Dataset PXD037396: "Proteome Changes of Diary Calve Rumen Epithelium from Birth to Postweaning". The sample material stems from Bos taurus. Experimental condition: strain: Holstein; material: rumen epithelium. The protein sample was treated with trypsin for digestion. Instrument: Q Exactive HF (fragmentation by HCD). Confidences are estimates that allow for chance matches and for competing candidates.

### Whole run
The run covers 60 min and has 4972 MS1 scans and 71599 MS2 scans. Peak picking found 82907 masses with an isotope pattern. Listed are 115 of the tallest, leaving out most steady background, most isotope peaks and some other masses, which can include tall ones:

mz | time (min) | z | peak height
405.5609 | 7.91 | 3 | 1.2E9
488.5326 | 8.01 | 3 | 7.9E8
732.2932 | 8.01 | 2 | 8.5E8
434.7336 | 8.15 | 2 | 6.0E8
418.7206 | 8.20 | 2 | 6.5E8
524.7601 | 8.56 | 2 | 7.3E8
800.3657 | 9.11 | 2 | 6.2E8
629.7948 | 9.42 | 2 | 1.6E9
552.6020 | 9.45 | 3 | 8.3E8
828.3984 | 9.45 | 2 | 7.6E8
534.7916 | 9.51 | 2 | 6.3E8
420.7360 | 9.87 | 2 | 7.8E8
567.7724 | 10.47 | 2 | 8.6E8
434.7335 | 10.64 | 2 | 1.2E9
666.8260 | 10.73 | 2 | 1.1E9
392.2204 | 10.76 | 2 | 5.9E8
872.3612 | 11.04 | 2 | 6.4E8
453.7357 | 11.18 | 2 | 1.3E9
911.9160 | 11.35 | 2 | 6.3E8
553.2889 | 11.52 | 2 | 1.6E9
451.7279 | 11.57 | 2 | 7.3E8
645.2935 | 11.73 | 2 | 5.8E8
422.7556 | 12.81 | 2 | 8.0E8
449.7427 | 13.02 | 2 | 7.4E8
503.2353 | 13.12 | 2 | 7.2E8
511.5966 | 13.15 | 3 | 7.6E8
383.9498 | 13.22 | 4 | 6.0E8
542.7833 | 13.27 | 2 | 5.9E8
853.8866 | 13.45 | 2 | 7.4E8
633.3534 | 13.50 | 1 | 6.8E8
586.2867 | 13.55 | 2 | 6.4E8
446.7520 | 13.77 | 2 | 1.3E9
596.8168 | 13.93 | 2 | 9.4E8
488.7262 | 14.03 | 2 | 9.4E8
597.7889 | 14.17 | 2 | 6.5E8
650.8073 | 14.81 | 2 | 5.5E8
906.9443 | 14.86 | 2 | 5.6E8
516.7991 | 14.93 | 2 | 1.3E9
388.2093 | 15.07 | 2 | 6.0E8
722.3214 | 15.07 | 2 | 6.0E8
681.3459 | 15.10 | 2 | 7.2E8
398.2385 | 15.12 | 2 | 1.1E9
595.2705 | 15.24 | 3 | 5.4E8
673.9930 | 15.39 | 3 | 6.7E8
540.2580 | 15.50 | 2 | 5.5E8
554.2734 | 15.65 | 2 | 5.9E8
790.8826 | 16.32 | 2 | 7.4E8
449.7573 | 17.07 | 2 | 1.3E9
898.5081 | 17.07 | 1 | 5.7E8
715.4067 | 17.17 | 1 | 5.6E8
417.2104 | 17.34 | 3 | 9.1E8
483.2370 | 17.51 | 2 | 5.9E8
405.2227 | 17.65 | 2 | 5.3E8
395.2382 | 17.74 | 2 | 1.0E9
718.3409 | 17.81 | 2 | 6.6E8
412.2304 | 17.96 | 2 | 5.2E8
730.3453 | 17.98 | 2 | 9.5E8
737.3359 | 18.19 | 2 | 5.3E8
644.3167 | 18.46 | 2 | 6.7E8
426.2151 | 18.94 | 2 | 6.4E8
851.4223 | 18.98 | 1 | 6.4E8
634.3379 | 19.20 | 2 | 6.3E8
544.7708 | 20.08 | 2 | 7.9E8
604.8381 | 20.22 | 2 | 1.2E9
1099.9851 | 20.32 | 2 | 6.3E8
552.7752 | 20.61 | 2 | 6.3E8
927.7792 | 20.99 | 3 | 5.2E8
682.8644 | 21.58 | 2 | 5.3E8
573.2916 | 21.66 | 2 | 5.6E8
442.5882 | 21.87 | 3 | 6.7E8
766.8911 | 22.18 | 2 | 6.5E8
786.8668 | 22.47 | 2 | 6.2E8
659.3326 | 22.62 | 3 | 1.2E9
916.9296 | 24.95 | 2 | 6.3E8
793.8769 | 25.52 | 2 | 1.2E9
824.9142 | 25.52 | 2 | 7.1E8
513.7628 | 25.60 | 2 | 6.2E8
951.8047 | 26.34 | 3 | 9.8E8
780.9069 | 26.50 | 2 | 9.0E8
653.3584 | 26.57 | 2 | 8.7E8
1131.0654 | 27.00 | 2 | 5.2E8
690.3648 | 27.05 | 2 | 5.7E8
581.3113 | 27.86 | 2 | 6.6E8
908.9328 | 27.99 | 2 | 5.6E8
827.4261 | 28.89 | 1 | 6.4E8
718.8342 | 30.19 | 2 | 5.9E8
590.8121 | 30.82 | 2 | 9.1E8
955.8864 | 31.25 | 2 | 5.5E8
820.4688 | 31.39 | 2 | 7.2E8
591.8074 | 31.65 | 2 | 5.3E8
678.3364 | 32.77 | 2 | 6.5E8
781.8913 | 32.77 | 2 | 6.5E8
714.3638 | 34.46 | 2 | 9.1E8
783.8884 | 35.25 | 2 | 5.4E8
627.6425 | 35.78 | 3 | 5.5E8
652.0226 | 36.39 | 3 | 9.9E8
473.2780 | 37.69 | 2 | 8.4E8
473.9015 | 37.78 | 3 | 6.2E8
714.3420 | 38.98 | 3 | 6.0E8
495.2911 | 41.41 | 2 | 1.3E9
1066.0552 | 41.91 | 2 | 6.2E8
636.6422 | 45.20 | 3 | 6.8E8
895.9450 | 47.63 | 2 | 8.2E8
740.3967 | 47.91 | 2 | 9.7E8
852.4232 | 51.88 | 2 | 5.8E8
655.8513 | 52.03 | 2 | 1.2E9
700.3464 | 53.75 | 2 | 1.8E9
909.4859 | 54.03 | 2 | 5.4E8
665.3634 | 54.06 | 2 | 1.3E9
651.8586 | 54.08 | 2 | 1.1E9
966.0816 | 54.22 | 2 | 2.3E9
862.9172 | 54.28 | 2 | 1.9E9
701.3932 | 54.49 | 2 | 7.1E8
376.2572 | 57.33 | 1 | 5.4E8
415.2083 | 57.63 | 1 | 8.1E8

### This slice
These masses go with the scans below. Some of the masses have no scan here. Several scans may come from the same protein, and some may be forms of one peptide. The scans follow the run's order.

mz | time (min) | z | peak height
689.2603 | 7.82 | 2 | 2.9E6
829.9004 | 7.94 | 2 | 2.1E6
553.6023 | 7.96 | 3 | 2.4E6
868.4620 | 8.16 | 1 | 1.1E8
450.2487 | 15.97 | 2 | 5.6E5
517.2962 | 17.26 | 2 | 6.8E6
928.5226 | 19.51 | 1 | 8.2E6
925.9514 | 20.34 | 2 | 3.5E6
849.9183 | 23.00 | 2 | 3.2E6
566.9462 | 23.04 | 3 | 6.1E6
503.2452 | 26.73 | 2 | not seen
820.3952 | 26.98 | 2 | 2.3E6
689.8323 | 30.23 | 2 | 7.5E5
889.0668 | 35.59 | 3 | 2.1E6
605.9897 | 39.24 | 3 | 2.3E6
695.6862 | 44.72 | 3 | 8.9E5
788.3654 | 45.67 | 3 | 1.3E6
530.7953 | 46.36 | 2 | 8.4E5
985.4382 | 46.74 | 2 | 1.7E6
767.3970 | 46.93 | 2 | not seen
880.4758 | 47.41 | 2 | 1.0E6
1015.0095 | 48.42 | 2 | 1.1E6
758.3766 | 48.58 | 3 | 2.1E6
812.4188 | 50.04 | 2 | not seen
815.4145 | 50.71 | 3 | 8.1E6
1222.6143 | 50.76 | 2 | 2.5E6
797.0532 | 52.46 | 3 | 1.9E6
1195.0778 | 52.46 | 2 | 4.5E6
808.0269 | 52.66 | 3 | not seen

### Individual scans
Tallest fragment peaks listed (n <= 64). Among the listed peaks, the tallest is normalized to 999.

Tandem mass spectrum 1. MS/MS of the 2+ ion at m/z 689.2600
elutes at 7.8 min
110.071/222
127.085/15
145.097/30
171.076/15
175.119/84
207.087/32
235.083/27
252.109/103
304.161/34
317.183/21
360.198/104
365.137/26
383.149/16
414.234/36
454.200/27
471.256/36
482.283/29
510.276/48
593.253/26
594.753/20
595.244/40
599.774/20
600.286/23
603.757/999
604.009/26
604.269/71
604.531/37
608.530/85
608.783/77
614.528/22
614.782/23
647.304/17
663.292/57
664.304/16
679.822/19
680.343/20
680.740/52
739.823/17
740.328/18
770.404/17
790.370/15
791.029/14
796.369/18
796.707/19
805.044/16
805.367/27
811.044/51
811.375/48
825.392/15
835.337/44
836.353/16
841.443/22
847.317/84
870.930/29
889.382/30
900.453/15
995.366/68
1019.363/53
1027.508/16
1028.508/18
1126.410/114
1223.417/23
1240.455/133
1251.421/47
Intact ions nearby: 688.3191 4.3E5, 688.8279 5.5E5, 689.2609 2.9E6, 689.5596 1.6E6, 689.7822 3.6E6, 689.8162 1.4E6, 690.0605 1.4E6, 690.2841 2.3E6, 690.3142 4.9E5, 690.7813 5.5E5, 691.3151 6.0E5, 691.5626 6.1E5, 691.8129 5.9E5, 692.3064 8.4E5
Top candidate: HNMC[Carbamidomethyl]GDTEEER [99%]
Fragment annotation: 110.071 = imm. H; 175.119 = y1; 235.083 = b2-NH3; 252.109 = b2; 304.161 = y2; 365.137 = b3-H2O; 383.149 = b3; 663.292 = y5; 680.740 = p-NH3 2+; 835.337 = y7; 995.366 = y8; 1126.410 = y9; 1223.417 = y10-NH3; 1240.455 = y10

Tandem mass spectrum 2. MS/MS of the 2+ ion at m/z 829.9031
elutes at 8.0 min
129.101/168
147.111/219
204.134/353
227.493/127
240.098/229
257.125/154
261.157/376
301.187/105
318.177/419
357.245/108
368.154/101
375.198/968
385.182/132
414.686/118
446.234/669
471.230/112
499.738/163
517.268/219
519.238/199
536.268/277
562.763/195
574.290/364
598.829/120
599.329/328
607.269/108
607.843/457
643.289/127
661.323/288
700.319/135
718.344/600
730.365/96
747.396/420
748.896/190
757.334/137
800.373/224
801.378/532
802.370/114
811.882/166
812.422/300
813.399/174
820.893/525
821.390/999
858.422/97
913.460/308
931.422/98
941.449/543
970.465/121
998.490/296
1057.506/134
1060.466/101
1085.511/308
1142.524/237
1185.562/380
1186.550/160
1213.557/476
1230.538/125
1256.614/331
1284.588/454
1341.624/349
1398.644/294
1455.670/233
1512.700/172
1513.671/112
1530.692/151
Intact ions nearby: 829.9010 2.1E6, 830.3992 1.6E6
Top candidate: RGGGGGGGSGGALGSGAAGGGGK [99%]
Fragment annotation: 129.101 = y1-H2O; 147.111 = y1; 204.134 = y2; 257.125 = int GAAG; 261.157 = y3; 318.177 = y4; 375.198 = y5; 414.686 = b12 2+; 446.234 = y6; 471.230 = b13 2+; 499.738 = b14 2+; 517.268 = y7; 562.763 = b16-H2O 2+; 574.290 = y8; 643.289 = b9; 661.323 = y9; 700.319 = b10; 718.344 = y10; 757.334 = b11; 820.893 = p-H2O 2+; 821.390 = p-NH3 2+; 913.460 = a13; 941.449 = b13; 998.490 = b14; 1057.506 = a15; 1085.511 = b15; 1142.524 = b16; 1185.562 = a17; 1213.557 = b17; 1256.614 = y18-H2O; 1284.588 = b18; 1341.624 = b19; 1398.644 = b20; 1455.670 = b21; 1512.700 = b22

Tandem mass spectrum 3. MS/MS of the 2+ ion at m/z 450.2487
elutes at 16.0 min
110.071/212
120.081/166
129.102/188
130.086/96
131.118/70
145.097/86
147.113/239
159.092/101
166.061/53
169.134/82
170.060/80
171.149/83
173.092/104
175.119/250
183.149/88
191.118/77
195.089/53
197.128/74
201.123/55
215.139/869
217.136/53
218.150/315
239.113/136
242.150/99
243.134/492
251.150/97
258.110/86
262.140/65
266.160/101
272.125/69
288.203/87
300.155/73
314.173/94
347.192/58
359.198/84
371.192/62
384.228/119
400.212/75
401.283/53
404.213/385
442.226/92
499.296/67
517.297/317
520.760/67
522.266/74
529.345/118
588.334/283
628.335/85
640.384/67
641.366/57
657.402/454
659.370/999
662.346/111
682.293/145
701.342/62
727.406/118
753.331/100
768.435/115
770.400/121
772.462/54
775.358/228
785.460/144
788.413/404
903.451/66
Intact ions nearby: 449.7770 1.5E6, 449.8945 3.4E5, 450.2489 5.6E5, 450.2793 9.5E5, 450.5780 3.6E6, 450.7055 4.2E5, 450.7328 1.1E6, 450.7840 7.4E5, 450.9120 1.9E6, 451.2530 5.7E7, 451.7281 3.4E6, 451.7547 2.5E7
Top candidate: TAVENLPR [45%]; or VVDLNPDK [25%]; or another sequence or form [30%]
The fragments do not clearly separate these candidates.
Fragment annotation (top candidate): 145.097 = a2; 173.092 = b2; 175.119 = y1; 499.296 = y4; 628.335 = b6; 727.406 = y6

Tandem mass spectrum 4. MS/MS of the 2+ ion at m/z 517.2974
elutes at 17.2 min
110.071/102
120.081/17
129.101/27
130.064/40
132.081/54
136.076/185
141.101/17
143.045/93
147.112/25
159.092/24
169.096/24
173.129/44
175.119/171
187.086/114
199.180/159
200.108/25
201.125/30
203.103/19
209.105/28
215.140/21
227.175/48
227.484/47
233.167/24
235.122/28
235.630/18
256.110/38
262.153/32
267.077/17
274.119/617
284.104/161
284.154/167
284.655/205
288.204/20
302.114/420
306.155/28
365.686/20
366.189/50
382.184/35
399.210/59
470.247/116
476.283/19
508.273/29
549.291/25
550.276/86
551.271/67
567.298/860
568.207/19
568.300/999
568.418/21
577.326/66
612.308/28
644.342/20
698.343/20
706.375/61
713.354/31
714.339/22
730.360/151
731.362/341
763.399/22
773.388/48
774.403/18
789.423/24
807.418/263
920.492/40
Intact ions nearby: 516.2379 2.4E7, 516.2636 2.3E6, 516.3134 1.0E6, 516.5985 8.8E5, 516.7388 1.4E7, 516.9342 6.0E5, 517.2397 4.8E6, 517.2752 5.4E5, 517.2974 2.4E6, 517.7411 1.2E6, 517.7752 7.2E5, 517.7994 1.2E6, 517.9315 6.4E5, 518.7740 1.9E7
Top candidate: IITETVTTR [90%]
Fragment annotation: 175.119 = y1; 199.180 = a2; 227.175 = b2; 476.283 = y4; 577.326 = y5; 706.375 = y6; 789.423 = y7-H2O; 807.418 = y7; 920.492 = y8

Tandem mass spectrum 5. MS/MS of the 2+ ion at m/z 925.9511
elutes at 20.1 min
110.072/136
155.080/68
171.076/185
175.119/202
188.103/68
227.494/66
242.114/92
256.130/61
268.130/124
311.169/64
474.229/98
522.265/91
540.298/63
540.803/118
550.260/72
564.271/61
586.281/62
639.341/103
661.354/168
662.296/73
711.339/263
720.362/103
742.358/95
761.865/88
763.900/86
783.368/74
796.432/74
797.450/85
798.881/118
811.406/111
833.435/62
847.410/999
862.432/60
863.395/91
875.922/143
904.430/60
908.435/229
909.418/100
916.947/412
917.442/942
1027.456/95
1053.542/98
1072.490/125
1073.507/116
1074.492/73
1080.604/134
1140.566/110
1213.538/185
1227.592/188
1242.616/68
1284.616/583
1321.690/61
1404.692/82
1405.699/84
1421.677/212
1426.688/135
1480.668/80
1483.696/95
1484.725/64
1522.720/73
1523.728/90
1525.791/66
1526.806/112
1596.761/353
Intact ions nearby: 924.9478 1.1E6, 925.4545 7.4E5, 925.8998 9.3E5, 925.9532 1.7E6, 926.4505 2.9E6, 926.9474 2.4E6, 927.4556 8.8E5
Top candidate: QSLTHGSSGYINSSGSLR [99%]
Fragment annotation: 110.072 = imm. H; 175.119 = y1; 188.103 = a2; 311.169 = b3-H2O; 550.260 = b5-NH3; 711.339 = b7; 720.362 = y7; 761.865 = y15 2+; 916.947 = p-H2O 2+; 917.442 = p-NH3 2+; 1053.542 = y10; 1140.566 = y11; 1227.592 = y12; 1284.616 = y13; 1421.677 = y14; 1522.720 = y15; 1523.728 = y15 isotope

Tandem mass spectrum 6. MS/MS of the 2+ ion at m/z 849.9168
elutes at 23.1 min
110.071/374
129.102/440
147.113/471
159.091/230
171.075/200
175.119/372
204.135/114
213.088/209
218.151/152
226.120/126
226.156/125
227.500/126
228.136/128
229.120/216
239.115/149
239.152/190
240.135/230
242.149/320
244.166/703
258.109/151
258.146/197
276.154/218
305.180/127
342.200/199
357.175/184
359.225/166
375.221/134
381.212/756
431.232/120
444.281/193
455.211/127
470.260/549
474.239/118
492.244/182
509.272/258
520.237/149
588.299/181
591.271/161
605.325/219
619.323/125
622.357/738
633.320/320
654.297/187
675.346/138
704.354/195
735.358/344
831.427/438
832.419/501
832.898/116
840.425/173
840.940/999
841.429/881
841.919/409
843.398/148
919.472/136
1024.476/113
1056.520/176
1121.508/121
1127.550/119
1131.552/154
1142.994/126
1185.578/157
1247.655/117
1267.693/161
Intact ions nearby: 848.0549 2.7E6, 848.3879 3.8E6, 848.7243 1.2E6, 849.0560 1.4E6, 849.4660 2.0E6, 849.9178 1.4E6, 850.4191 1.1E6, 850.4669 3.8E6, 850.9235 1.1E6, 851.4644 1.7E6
Top candidate: QKEQEHMINWVEK [99%]
Fragment annotation: 110.071 = imm. H; 129.102 = y1-H2O; 147.113 = y1; 159.091 = imm. W; 239.152 = b2-H2O; 240.135 = b2-NH3; 258.146 = y2-H2O; 276.154 = y2; 375.221 = y3; 654.297 = b10-NH3 2+; 675.346 = y5; 919.472 = y7; 1024.476 = b8; 1056.520 = y8; 1121.508 = b9-NH3; 1185.578 = y9

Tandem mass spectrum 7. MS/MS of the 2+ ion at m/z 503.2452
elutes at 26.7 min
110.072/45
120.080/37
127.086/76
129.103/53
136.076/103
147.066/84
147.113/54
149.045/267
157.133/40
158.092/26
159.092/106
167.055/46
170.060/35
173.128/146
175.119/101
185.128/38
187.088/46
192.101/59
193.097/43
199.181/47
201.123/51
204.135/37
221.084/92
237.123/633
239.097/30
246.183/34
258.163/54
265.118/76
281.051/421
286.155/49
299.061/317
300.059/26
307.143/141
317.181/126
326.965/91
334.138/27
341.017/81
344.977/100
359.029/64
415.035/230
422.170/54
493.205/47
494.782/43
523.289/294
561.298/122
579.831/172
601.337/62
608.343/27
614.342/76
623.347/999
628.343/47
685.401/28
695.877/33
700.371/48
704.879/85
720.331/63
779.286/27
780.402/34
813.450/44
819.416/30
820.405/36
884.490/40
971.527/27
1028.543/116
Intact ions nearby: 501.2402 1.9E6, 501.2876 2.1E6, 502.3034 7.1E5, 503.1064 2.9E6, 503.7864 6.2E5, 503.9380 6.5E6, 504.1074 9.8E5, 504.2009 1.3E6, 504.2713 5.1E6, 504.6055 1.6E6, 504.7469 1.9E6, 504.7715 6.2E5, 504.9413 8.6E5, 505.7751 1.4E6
Top candidate: WTELDDVK [60%]; or another sequence or form [40%]
Fragment annotation: 129.103 = y1-H2O; 147.113 = y1; 159.092 = imm. W; 246.183 = y2; 286.155 = y5-H2O 2+; 819.416 = y7

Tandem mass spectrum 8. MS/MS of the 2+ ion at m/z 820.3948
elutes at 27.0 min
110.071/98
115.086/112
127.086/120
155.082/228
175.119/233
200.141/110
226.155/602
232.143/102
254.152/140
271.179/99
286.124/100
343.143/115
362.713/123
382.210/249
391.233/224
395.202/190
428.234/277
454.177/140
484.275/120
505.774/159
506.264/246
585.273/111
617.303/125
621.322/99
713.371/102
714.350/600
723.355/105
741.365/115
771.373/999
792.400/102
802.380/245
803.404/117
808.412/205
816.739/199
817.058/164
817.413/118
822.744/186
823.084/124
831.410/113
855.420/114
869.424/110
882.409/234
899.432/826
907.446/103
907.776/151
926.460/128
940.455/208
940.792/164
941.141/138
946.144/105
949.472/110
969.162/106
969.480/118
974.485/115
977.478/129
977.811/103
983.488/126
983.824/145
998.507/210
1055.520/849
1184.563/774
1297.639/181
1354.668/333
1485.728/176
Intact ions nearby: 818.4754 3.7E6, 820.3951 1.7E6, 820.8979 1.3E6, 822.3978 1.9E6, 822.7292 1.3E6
Top candidate: GPMGLEGVQGPP[Oxidation]GSQGR [70%]; or another sequence or form [30%]
Fragment annotation: 127.086 = a2; 155.082 = b2; 175.119 = y1; 232.143 = y2; 286.124 = b3; 343.143 = b4; 382.210 = int VQGP; 585.273 = b6; 617.303 = y6; 714.350 = y7; 723.355 = b8-H2O; 741.365 = b8; 771.373 = y8; 869.424 = b9; 882.409 = y9-NH3; 899.432 = y9; 998.507 = y10; 1055.520 = y11; 1184.563 = y12; 1297.639 = y13; 1354.668 = y14; 1485.728 = y15

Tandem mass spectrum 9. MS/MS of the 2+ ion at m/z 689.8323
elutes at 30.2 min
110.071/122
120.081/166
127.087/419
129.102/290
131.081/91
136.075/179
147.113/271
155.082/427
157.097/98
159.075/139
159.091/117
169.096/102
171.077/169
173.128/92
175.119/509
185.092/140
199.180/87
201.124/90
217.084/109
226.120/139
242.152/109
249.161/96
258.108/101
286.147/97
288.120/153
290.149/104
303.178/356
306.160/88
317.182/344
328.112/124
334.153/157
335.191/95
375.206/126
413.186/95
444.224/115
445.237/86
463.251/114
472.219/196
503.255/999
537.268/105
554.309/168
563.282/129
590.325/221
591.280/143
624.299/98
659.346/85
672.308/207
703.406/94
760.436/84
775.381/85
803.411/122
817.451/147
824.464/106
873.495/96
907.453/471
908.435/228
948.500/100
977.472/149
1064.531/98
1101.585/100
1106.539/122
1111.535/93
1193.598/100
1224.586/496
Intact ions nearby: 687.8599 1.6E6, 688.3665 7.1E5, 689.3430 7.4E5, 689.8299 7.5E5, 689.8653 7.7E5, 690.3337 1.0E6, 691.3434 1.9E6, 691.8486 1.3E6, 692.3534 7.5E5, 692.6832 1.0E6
Top candidate: GPP[Oxidation]GFP[Oxidation]GISGYP[Oxidation]GK [75%]; or another sequence or form [25%]
Fragment annotation: 120.081 = imm. F; 127.087 = a2; 129.102 = y1-H2O; 136.075 = imm. Y; 147.113 = y1; 155.082 = b2; 317.182 = y3; 444.224 = a5; 472.219 = b5; 537.268 = y5; 591.280 = int P[Oxidation]GISGY; 624.299 = y6; 907.453 = y9; 1111.535 = y11; 1224.586 = y12

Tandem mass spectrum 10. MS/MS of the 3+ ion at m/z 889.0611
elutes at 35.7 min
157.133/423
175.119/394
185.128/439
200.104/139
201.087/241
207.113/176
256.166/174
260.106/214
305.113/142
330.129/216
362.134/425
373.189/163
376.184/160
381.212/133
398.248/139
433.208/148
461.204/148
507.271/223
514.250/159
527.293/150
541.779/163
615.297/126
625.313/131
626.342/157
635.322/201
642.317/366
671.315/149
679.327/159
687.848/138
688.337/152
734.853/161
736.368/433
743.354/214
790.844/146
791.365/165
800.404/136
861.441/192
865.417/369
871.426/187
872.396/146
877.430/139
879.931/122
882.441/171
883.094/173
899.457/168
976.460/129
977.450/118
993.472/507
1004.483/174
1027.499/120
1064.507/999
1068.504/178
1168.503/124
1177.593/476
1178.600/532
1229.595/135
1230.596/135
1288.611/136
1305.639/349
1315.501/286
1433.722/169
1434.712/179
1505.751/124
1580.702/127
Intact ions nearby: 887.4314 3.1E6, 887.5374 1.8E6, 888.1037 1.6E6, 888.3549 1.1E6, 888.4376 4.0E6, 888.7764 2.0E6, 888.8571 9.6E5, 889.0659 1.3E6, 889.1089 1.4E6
Top candidate: ALAEEVEVQ[Deamidated]DGPNEDGEMFMRP[Oxidation]GK [40%]; or ALAEEVEVQ[Deamidated]DGPNEDGEMFM[Oxidation]RPGK [10%]; or ALAEEVEVQ[Deamidated]DGPNEDGEM[Oxidation]FMRPGK [5%]; or another sequence or form [45%]
Same sequence; the site is what is uncertain.
Fragment annotation (top candidate): 157.133 = a2; 185.128 = b2; 256.166 = b3; 330.129 = int AEE; 433.208 = y7-NH3 2+; 514.250 = b5; 790.844 = y14 2+; 865.417 = y7-NH3; 882.441 = y7; 993.472 = y8-H2O; 1068.504 = y9; 1580.702 = y14

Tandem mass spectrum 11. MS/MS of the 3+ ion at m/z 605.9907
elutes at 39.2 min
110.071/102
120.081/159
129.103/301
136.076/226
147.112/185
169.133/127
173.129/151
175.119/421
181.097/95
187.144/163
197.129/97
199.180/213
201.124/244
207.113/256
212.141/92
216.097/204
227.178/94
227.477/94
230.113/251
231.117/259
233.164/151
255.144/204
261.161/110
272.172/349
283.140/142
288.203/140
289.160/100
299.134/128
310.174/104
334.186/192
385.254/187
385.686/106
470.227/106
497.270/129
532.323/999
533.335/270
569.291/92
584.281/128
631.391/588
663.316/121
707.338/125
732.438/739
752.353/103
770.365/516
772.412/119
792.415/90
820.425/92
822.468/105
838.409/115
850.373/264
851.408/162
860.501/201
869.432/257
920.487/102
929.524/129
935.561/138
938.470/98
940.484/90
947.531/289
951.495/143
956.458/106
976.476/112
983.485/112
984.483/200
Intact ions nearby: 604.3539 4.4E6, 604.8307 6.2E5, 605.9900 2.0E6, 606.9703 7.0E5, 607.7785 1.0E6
Top candidate: N[Deamidated]GKPVTDGVSQTVFLPR [98%]
Fragment annotation: 120.081 = imm. F; 169.133 = int PV-CO; 173.129 = int VT-CO; 175.119 = y1; 197.129 = int PV; 201.124 = int VT; 216.097 = int SQ; 230.113 = int QT; 233.164 = int FL-CO; 255.144 = y2-NH3; 261.161 = int FL; 272.172 = y2; 283.140 = b3-H2O; 385.254 = y3; 385.686 = b8 2+; 470.227 = b10-NH3 2+; 497.270 = b5; 532.323 = y4; 569.291 = int PVTDGV; 584.281 = b12-H2O 2+; 631.391 = y5; 732.438 = y6; 752.353 = b8-H2O; 770.365 = b8; 860.501 = y7; 869.432 = b9; 929.524 = y8-H2O; 947.531 = y8; 956.458 = b10

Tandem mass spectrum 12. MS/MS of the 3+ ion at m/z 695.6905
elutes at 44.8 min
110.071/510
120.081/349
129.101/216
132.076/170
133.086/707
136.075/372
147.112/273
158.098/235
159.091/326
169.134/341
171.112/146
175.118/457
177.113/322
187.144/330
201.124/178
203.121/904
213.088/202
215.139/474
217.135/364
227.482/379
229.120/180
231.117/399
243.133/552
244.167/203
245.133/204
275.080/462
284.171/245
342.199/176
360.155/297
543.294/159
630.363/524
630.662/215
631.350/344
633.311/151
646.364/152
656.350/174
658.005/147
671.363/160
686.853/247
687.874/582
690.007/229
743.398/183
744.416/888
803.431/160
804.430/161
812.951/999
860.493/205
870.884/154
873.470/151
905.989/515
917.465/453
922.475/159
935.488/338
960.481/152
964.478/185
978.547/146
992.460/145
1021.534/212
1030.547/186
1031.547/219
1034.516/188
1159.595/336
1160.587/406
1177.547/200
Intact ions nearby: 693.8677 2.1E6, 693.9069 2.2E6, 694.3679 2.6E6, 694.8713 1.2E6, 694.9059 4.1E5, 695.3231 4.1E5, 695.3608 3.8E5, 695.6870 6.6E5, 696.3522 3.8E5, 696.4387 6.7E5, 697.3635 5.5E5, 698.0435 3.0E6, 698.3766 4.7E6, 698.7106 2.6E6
Top candidate: NC[Carbamidomethyl]WHLDAATRPSFLQLR [90%]
Fragment annotation: 110.071 = imm. H; 120.081 = imm. F; 159.091 = imm. W; 175.118 = y1; 275.080 = b2; 630.363 = y11 2+; 687.874 = y12 2+; 690.007 = p-NH3 3+; 744.416 = y13 2+; 804.430 = y14-NH3 2+; 812.951 = y14 2+; 860.493 = y7; 905.989 = y15 2+

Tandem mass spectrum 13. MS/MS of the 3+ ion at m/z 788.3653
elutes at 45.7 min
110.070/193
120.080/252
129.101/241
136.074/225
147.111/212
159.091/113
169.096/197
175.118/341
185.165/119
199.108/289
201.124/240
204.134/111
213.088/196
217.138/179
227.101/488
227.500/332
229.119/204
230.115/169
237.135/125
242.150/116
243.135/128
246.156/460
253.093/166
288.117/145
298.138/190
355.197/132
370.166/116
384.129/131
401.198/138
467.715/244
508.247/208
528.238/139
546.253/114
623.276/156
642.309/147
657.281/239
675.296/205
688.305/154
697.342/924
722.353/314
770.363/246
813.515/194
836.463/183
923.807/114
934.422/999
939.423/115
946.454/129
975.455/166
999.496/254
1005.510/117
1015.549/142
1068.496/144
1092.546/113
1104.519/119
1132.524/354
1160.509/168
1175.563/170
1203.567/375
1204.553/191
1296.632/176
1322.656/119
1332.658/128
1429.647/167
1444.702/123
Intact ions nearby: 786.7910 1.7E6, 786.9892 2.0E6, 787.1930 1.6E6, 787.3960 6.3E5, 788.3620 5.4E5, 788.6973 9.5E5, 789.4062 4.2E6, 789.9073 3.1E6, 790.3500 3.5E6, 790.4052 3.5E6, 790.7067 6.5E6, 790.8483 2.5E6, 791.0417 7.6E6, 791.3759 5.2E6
Top candidate: LDNEFDRLEAPEPDVDFDAR [99%]
Fragment annotation: 120.080 = imm. F; 175.118 = y1; 201.124 = a2; 229.119 = b2; 246.156 = y2; 298.138 = int EAP; 467.715 = y8 2+; 508.247 = y4; 623.276 = y5; 642.309 = b11-NH3 2+; 722.353 = y6; 934.422 = y8; 946.454 = y16 2+; 1132.524 = b9; 1160.509 = y10; 1175.563 = a10; 1203.567 = b10; 1429.647 = b12

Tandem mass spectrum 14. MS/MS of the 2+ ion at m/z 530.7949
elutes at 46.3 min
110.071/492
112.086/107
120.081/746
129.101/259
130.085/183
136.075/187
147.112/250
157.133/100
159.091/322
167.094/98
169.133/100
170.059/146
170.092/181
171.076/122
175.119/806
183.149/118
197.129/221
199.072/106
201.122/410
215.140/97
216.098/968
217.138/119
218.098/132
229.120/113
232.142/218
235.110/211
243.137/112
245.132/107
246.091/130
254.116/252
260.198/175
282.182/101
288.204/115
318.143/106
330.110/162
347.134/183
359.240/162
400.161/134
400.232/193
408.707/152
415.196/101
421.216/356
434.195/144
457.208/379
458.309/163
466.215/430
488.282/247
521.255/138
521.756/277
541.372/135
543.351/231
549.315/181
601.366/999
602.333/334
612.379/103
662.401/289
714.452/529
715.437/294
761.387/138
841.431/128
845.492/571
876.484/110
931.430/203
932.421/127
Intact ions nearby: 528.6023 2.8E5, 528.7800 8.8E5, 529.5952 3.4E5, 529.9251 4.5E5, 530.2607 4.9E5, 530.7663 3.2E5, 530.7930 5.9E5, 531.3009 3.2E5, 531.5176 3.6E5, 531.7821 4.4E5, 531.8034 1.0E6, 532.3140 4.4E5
Top candidate: TNMLLELAR [99%]
Fragment annotation: 112.086 = imm. R-NH3; 175.119 = y1; 199.072 = b2-NH3; 216.098 = b2; 330.110 = b3-NH3; 347.134 = b3; 359.240 = y3; 488.282 = y4; 601.366 = y5; 714.452 = y6; 845.492 = y7

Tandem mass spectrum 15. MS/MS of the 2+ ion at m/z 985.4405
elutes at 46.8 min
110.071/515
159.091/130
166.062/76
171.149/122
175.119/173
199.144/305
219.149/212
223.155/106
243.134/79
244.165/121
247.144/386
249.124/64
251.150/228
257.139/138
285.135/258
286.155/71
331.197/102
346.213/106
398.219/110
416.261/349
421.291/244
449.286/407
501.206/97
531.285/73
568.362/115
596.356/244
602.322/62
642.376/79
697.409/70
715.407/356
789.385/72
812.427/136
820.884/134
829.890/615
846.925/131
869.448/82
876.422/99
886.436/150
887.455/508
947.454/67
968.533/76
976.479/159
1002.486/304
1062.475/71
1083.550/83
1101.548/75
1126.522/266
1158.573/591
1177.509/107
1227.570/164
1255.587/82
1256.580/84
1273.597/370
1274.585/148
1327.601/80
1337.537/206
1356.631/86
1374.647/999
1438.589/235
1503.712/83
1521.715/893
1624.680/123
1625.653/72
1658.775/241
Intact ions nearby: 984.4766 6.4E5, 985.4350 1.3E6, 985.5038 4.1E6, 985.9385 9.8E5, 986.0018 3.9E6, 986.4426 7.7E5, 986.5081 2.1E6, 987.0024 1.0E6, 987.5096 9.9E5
Top candidate: VFVWTC[Carbamidomethyl]DDASGNTWSPK [99%]
Fragment annotation: 159.091 = imm. W; 219.149 = a2; 244.165 = y2; 247.144 = b2; 331.197 = y3; 346.213 = b3; 789.385 = y7; 876.422 = y8; 947.454 = y9; 1062.475 = y10; 1177.509 = y11; 1337.537 = y12; 1438.589 = y13; 1624.680 = y14

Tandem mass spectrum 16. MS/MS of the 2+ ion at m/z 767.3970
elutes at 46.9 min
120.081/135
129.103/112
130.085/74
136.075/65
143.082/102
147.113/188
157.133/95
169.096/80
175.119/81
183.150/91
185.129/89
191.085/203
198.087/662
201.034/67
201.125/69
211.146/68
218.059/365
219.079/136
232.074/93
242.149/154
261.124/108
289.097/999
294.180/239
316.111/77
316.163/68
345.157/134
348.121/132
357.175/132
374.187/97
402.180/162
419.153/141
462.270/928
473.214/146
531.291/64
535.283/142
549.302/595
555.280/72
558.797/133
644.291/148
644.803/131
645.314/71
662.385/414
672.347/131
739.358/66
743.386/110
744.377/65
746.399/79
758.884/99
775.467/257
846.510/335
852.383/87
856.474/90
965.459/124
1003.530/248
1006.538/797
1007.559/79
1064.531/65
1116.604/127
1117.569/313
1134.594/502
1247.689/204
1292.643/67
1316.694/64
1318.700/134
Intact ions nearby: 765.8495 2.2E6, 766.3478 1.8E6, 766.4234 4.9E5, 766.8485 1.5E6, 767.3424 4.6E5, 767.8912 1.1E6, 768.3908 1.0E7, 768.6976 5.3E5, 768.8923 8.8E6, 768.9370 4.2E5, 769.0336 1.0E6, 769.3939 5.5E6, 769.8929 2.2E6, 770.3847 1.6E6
Top candidate: LQDLVLSELDTC[Carbamidomethyl]K [90%]
Fragment annotation: 129.103 = y1-H2O; 130.085 = y1-NH3; 147.113 = y1; 242.149 = b2; 357.175 = b3; 758.884 = p-NH3 2+; 852.383 = y7; 965.459 = y8; 1064.531 = y9; 1292.643 = y11
Apparently also in the isolation window: GC[Carbamidomethyl]ALQC[Carbamidomethyl]AILSPAFK [z=2] - 218.059 = b2; 289.097 = b3; 294.180 = y2; 402.180 = b4; 462.270 = y4; 549.302 = y5; 662.385 = y6; 775.467 = y7; 846.510 = y8; 1006.538 = y9; 1134.594 = y10; 1247.689 = y11

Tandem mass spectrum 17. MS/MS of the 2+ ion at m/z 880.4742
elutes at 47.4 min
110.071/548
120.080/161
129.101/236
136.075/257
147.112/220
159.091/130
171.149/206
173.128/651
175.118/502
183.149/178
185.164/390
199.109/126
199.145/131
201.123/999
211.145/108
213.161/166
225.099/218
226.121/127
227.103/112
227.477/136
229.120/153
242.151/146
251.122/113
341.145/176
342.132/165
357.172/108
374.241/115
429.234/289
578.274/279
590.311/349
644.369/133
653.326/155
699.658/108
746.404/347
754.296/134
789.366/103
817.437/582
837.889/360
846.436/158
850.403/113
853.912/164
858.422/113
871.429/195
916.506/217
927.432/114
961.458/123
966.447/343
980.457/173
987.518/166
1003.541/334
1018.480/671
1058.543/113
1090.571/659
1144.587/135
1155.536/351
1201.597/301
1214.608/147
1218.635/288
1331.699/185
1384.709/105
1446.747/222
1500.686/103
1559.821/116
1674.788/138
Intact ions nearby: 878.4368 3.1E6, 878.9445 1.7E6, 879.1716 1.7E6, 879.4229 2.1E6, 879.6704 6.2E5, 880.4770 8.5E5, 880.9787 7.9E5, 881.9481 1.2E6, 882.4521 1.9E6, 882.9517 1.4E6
Top candidate: TVLDLQSSVAGVSENLK [99%]
Fragment annotation: 129.101 = y1-H2O; 147.112 = y1; 173.128 = a2; 201.123 = b2; 374.241 = y3; 429.234 = b4; 590.311 = y5; 746.404 = y7; 817.437 = y8; 916.506 = y9; 1003.541 = y10; 1090.571 = y11; 1201.597 = y12-NH3; 1218.635 = y12; 1331.699 = y13; 1446.747 = y14; 1559.821 = y15

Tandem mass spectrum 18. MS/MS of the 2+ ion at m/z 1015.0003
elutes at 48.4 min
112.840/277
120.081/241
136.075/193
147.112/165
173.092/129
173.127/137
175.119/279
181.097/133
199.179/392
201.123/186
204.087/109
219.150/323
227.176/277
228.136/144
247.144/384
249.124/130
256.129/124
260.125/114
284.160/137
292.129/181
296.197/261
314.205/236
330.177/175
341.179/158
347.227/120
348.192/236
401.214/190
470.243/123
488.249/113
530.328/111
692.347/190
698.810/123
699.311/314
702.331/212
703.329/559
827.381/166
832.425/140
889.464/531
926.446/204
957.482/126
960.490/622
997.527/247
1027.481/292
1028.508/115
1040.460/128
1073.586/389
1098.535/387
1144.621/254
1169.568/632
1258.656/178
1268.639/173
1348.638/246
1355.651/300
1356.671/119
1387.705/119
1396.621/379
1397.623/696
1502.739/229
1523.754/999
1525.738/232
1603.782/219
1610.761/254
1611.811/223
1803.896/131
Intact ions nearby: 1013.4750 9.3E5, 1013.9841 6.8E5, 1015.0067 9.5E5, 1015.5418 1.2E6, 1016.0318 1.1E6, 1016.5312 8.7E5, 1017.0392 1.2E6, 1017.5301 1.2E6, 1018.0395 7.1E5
Top candidate: VFTASPASVAATSFSEDTLK [90%]
Fragment annotation: 120.081 = imm. F; 147.112 = y1; 219.150 = a2; 247.144 = b2; 256.129 = int ASP; 260.125 = int TAS; 330.177 = b3-H2O; 348.192 = b3; 401.214 = b4-H2O; 488.249 = b5-H2O; 692.347 = y6; 832.425 = y17-H2O 2+; 926.446 = y8; 1027.481 = y9; 1098.535 = y10; 1169.568 = y11; 1268.639 = y12; 1355.651 = y13; 1523.754 = y15
Apparently also in the isolation window: LISLTDENALAGNEELTVK [z=2] - 227.176 = b2; 314.205 = b3; 347.227 = y3; 889.464 = y8; 1073.586 = y10; 1144.621 = y11; 1258.656 = y12; 1387.705 = y13; 1502.739 = y14; 1603.782 = y15; 1803.896 = y17

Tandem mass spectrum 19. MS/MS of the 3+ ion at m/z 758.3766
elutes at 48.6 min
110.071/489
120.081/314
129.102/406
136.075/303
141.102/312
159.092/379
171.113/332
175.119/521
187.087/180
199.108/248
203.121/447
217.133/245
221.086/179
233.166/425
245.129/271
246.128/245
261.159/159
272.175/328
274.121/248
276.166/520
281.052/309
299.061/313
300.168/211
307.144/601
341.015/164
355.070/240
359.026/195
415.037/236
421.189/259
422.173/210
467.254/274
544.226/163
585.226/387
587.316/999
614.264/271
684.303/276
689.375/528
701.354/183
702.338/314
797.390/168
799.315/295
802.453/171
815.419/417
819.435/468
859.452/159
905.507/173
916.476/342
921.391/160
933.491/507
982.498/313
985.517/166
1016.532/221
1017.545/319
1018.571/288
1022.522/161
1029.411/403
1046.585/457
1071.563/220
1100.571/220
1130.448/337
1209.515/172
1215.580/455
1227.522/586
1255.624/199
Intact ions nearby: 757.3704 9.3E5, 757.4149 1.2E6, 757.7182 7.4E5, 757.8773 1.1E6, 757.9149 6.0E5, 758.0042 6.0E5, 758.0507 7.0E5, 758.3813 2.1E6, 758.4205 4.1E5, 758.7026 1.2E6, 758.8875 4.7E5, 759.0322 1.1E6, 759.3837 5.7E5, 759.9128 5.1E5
Top candidate: KFHYLPFLPTTEDVYDC[Carbamidomethyl]K [90%]
Fragment annotation: 110.071 = imm. H; 120.081 = imm. F; 129.102 = y1-H2O; 136.075 = imm. Y; 276.166 = b2; 307.144 = y2; 422.173 = y3; 467.254 = b7 2+; 544.226 = int PTTED; 585.226 = y4; 614.264 = y10 2+; 684.303 = y5; 689.375 = b5; 799.315 = y6; 905.507 = a7; 916.476 = b7-NH3; 933.491 = b7; 1029.411 = y8; 1046.585 = b8; 1130.448 = y9; 1209.515 = y10-H2O; 1227.522 = y10
Apparently also in the isolation window: FIC[Carbamidomethyl]IYPAYLNNK [z=2] - 261.159 = b2; 421.189 = b3; 819.435 = y7; 982.498 = y8; 1255.624 = b10

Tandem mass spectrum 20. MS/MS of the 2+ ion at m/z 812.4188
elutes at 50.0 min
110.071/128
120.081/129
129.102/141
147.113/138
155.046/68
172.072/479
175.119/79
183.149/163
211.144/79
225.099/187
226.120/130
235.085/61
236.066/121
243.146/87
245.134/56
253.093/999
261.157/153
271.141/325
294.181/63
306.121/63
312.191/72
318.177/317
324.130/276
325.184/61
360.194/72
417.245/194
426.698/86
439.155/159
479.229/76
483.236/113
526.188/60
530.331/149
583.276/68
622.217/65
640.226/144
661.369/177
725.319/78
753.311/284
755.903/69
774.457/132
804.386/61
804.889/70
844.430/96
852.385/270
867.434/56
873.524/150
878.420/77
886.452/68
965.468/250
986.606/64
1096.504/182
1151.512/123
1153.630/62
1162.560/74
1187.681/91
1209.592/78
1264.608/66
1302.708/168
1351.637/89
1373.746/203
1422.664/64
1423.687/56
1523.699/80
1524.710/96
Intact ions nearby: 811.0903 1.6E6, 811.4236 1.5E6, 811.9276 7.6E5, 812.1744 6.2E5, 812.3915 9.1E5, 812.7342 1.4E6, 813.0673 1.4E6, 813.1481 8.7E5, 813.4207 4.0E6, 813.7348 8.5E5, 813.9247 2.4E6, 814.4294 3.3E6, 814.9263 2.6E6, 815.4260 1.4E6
Top candidate: unassigned

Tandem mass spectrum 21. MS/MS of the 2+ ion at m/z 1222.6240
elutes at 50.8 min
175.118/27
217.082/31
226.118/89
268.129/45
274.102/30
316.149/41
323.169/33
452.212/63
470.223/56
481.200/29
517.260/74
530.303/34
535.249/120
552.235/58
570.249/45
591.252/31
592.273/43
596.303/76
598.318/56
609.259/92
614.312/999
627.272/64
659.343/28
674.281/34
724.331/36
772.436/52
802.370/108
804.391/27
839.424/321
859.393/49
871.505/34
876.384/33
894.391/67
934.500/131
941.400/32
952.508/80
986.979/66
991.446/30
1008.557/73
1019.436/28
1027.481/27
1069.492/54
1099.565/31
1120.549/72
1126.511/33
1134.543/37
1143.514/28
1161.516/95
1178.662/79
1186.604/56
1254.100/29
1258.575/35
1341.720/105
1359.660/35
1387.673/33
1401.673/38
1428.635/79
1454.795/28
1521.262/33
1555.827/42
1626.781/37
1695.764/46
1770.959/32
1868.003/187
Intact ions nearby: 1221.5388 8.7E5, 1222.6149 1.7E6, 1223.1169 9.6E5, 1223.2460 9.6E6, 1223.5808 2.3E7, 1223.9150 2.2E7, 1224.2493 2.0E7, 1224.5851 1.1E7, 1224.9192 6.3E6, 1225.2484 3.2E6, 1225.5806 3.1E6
Top candidate: TDVC[Carbamidomethyl]TPGGTTIYGLHVLEQGGLR [90%]
Fragment annotation: 175.118 = y1; 217.082 = b2; 316.149 = b3; 530.303 = y5; 659.343 = y6; 674.281 = b6; 772.436 = y7; 871.505 = y8; 934.500 = y18 2+; 1008.557 = y9; 1178.662 = y11; 1341.720 = y12; 1454.795 = y13; 1770.959 = y17; 1868.003 = y18

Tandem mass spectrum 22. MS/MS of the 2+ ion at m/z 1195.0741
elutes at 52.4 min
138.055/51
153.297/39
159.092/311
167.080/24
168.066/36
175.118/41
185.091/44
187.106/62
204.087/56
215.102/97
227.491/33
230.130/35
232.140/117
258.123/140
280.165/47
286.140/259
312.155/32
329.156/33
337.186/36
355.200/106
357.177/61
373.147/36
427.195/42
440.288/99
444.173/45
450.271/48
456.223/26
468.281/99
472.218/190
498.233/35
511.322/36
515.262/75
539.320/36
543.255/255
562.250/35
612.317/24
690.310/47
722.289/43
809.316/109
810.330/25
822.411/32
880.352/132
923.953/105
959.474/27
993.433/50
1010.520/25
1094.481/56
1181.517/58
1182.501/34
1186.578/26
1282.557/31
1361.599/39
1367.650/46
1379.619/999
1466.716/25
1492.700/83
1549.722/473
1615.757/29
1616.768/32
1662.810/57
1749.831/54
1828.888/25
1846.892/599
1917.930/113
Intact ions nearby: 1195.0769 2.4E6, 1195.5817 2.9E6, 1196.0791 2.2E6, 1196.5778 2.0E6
Top candidate: DVAWAPSIGLPTSTIASC[Carbamidomethyl]SQDGR [99%]
Fragment annotation: 159.092 = imm. W; 167.080 = int PS-H2O; 175.118 = y1; 185.091 = int PS; 187.106 = a2; 215.102 = b2; 230.130 = int AW-CO; 232.140 = y2; 258.123 = int AW; 286.140 = b3; 329.156 = y3-H2O; 468.281 = int PSIGL; 472.218 = b4; 515.262 = a5; 543.255 = b5; 562.250 = y5; 690.310 = y13 2+; 722.289 = y6; 809.316 = y7; 822.411 = b8-H2O; 880.352 = y8; 923.953 = y18 2+; 959.474 = y19 2+; 993.433 = y9; 1010.520 = b10; 1094.481 = y10; 1181.517 = y11; 1186.578 = p-NH3 2+; 1282.557 = y12; 1361.599 = y13-H2O; 1379.619 = y13; 1492.700 = y14; 1549.722 = y15; 1662.810 = y16; 1749.831 = y17; 1828.888 = y18-H2O; 1846.892 = y18; 1917.930 = y19

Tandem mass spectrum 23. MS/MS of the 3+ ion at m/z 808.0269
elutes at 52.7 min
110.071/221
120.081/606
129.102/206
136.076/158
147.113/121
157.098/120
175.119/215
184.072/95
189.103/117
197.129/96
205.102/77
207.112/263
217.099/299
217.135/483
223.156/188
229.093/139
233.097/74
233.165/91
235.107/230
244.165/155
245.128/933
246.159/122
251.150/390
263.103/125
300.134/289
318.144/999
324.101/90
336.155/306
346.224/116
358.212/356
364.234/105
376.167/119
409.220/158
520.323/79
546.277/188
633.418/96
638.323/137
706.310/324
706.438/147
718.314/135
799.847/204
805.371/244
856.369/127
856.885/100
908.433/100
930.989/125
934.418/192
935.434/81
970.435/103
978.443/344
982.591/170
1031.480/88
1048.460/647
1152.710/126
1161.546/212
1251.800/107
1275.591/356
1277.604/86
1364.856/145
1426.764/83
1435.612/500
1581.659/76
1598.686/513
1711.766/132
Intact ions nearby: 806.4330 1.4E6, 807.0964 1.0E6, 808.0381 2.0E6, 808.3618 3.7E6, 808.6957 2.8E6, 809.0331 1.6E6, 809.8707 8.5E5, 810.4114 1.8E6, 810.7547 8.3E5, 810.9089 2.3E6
Top candidate: FSTMPFIYC[Carbamidomethyl]NINEVC[Carbamidomethyl]HYAR [99%]
Fragment annotation: 110.071 = imm. H; 120.081 = imm. F; 136.076 = imm. Y; 175.119 = y1; 205.102 = int TM-CO; 207.112 = a2; 217.099 = b2-H2O; 217.135 = int PF-CO; 233.097 = int TM; 235.107 = b2; 245.128 = int PF; 246.159 = y2; 318.144 = b3-H2O; 324.101 = int YC[Carbamidomethyl]; 336.155 = b3; 358.212 = int PFI; 376.167 = int MPF; 409.220 = y3; 546.277 = y4; 706.310 = y5; 718.314 = y11 2+; 799.847 = y12 2+; 805.371 = y6; 934.418 = y7; 978.443 = y15 2+; 1048.460 = y8; 1161.546 = y9; 1275.591 = y10; 1435.612 = y11; 1581.659 = y12-NH3; 1598.686 = y12; 1711.766 = y13

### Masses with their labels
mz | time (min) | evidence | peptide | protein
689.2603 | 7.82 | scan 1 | HNMC[Carbamidomethyl]GDTEEER | GSTM3
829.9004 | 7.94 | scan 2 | RGGGGGGGSGGALGSGAAGGGGK | COL17A1
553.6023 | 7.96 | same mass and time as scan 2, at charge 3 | RGGGGGGGSGGALGSGAAGGGGK | COL17A1
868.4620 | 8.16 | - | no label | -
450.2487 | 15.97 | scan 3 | TAVENLPR (only a guess) | RNF181, if the peptide is right
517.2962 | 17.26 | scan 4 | IITETVTTR | COL17A1
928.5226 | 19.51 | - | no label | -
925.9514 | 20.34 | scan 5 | QSLTHGSSGYINSSGSLR | COL17A1
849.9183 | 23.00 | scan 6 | QKEQEHMINWVEK | ATP5PB
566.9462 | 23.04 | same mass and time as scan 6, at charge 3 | QKEQEHMINWVEK | ATP5PB
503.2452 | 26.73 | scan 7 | WTELDDVK (uncertain) | COL17A1, if the peptide is right
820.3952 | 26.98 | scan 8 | GPMGLEGVQGPP[Oxidation]GSQGR (uncertain) | COL4A6, if the peptide is right
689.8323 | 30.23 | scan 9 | GPP[Oxidation]GFP[Oxidation]GISGYP[Oxidation]GK (uncertain) | COL4A6, if the peptide is right
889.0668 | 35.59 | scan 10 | ALAEEVEVQ[Deamidated]DGPNEDGEMFMRP[Oxidation]GK (only a guess) | CYC1, if the peptide is right
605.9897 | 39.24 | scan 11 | N[Deamidated]GKPVTDGVSQTVFLPR | BOLA-DRA
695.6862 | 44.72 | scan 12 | NC[Carbamidomethyl]WHLDAATRPSFLQLR | CSK
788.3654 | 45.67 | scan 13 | LDNEFDRLEAPEPDVDFDAR | EMILIN2
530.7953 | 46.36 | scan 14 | TNMLLELAR | RNF181
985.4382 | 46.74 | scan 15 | VFVWTC[Carbamidomethyl]DDASGNTWSPK | SEC13
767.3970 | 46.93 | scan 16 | LQDLVLSELDTC[Carbamidomethyl]K | EMILIN2
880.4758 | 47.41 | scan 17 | TVLDLQSSVAGVSENLK | EMILIN2
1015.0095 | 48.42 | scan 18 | VFTASPASVAATSFSEDTLK | COL17A1
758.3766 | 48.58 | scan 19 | KFHYLPFLPTTEDVYDC[Carbamidomethyl]K | BOLA-DRA
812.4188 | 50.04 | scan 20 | no label | -
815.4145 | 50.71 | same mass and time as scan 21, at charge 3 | TDVC[Carbamidomethyl]TPGGTTIYGLHVLEQGGLR | PYCR3
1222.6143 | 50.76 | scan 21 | TDVC[Carbamidomethyl]TPGGTTIYGLHVLEQGGLR | PYCR3
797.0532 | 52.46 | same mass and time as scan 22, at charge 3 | DVAWAPSIGLPTSTIASC[Carbamidomethyl]SQDGR | SEC13
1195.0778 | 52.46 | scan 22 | DVAWAPSIGLPTSTIASC[Carbamidomethyl]SQDGR | SEC13
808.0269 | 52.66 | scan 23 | FSTMPFIYC[Carbamidomethyl]NINEVC[Carbamidomethyl]HYAR | COL4A6

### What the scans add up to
- Scans 2, 4, 5 and 18: 4 peptides of Collagen alpha-1(XVII) chain (COL17A1, A6QPB3). These scans cover residues 18-26, 55-72, 371-390 and 431-453 of its 1473 residues. Scan 7 may belong here too.
- Scans 11 and 19: 2 peptides of Major histocompatibility complex, class II, DR alpha (BOLA-DRA, F6QPB9). These scans cover residues 166-182 and 189-206 of its 271 residues.
- Scans 13, 16 and 17: 3 peptides of EMILIN-2 (EMILIN2, A0A3Q1LL18). These scans cover residues 201-217, 436-455 and 677-689 of its 1077 residues.
- Scans 15 and 22: 2 peptides of Protein SEC13 homolog (SEC13, Q3ZCC9). These scans cover residues 217-256 of its 322 residues.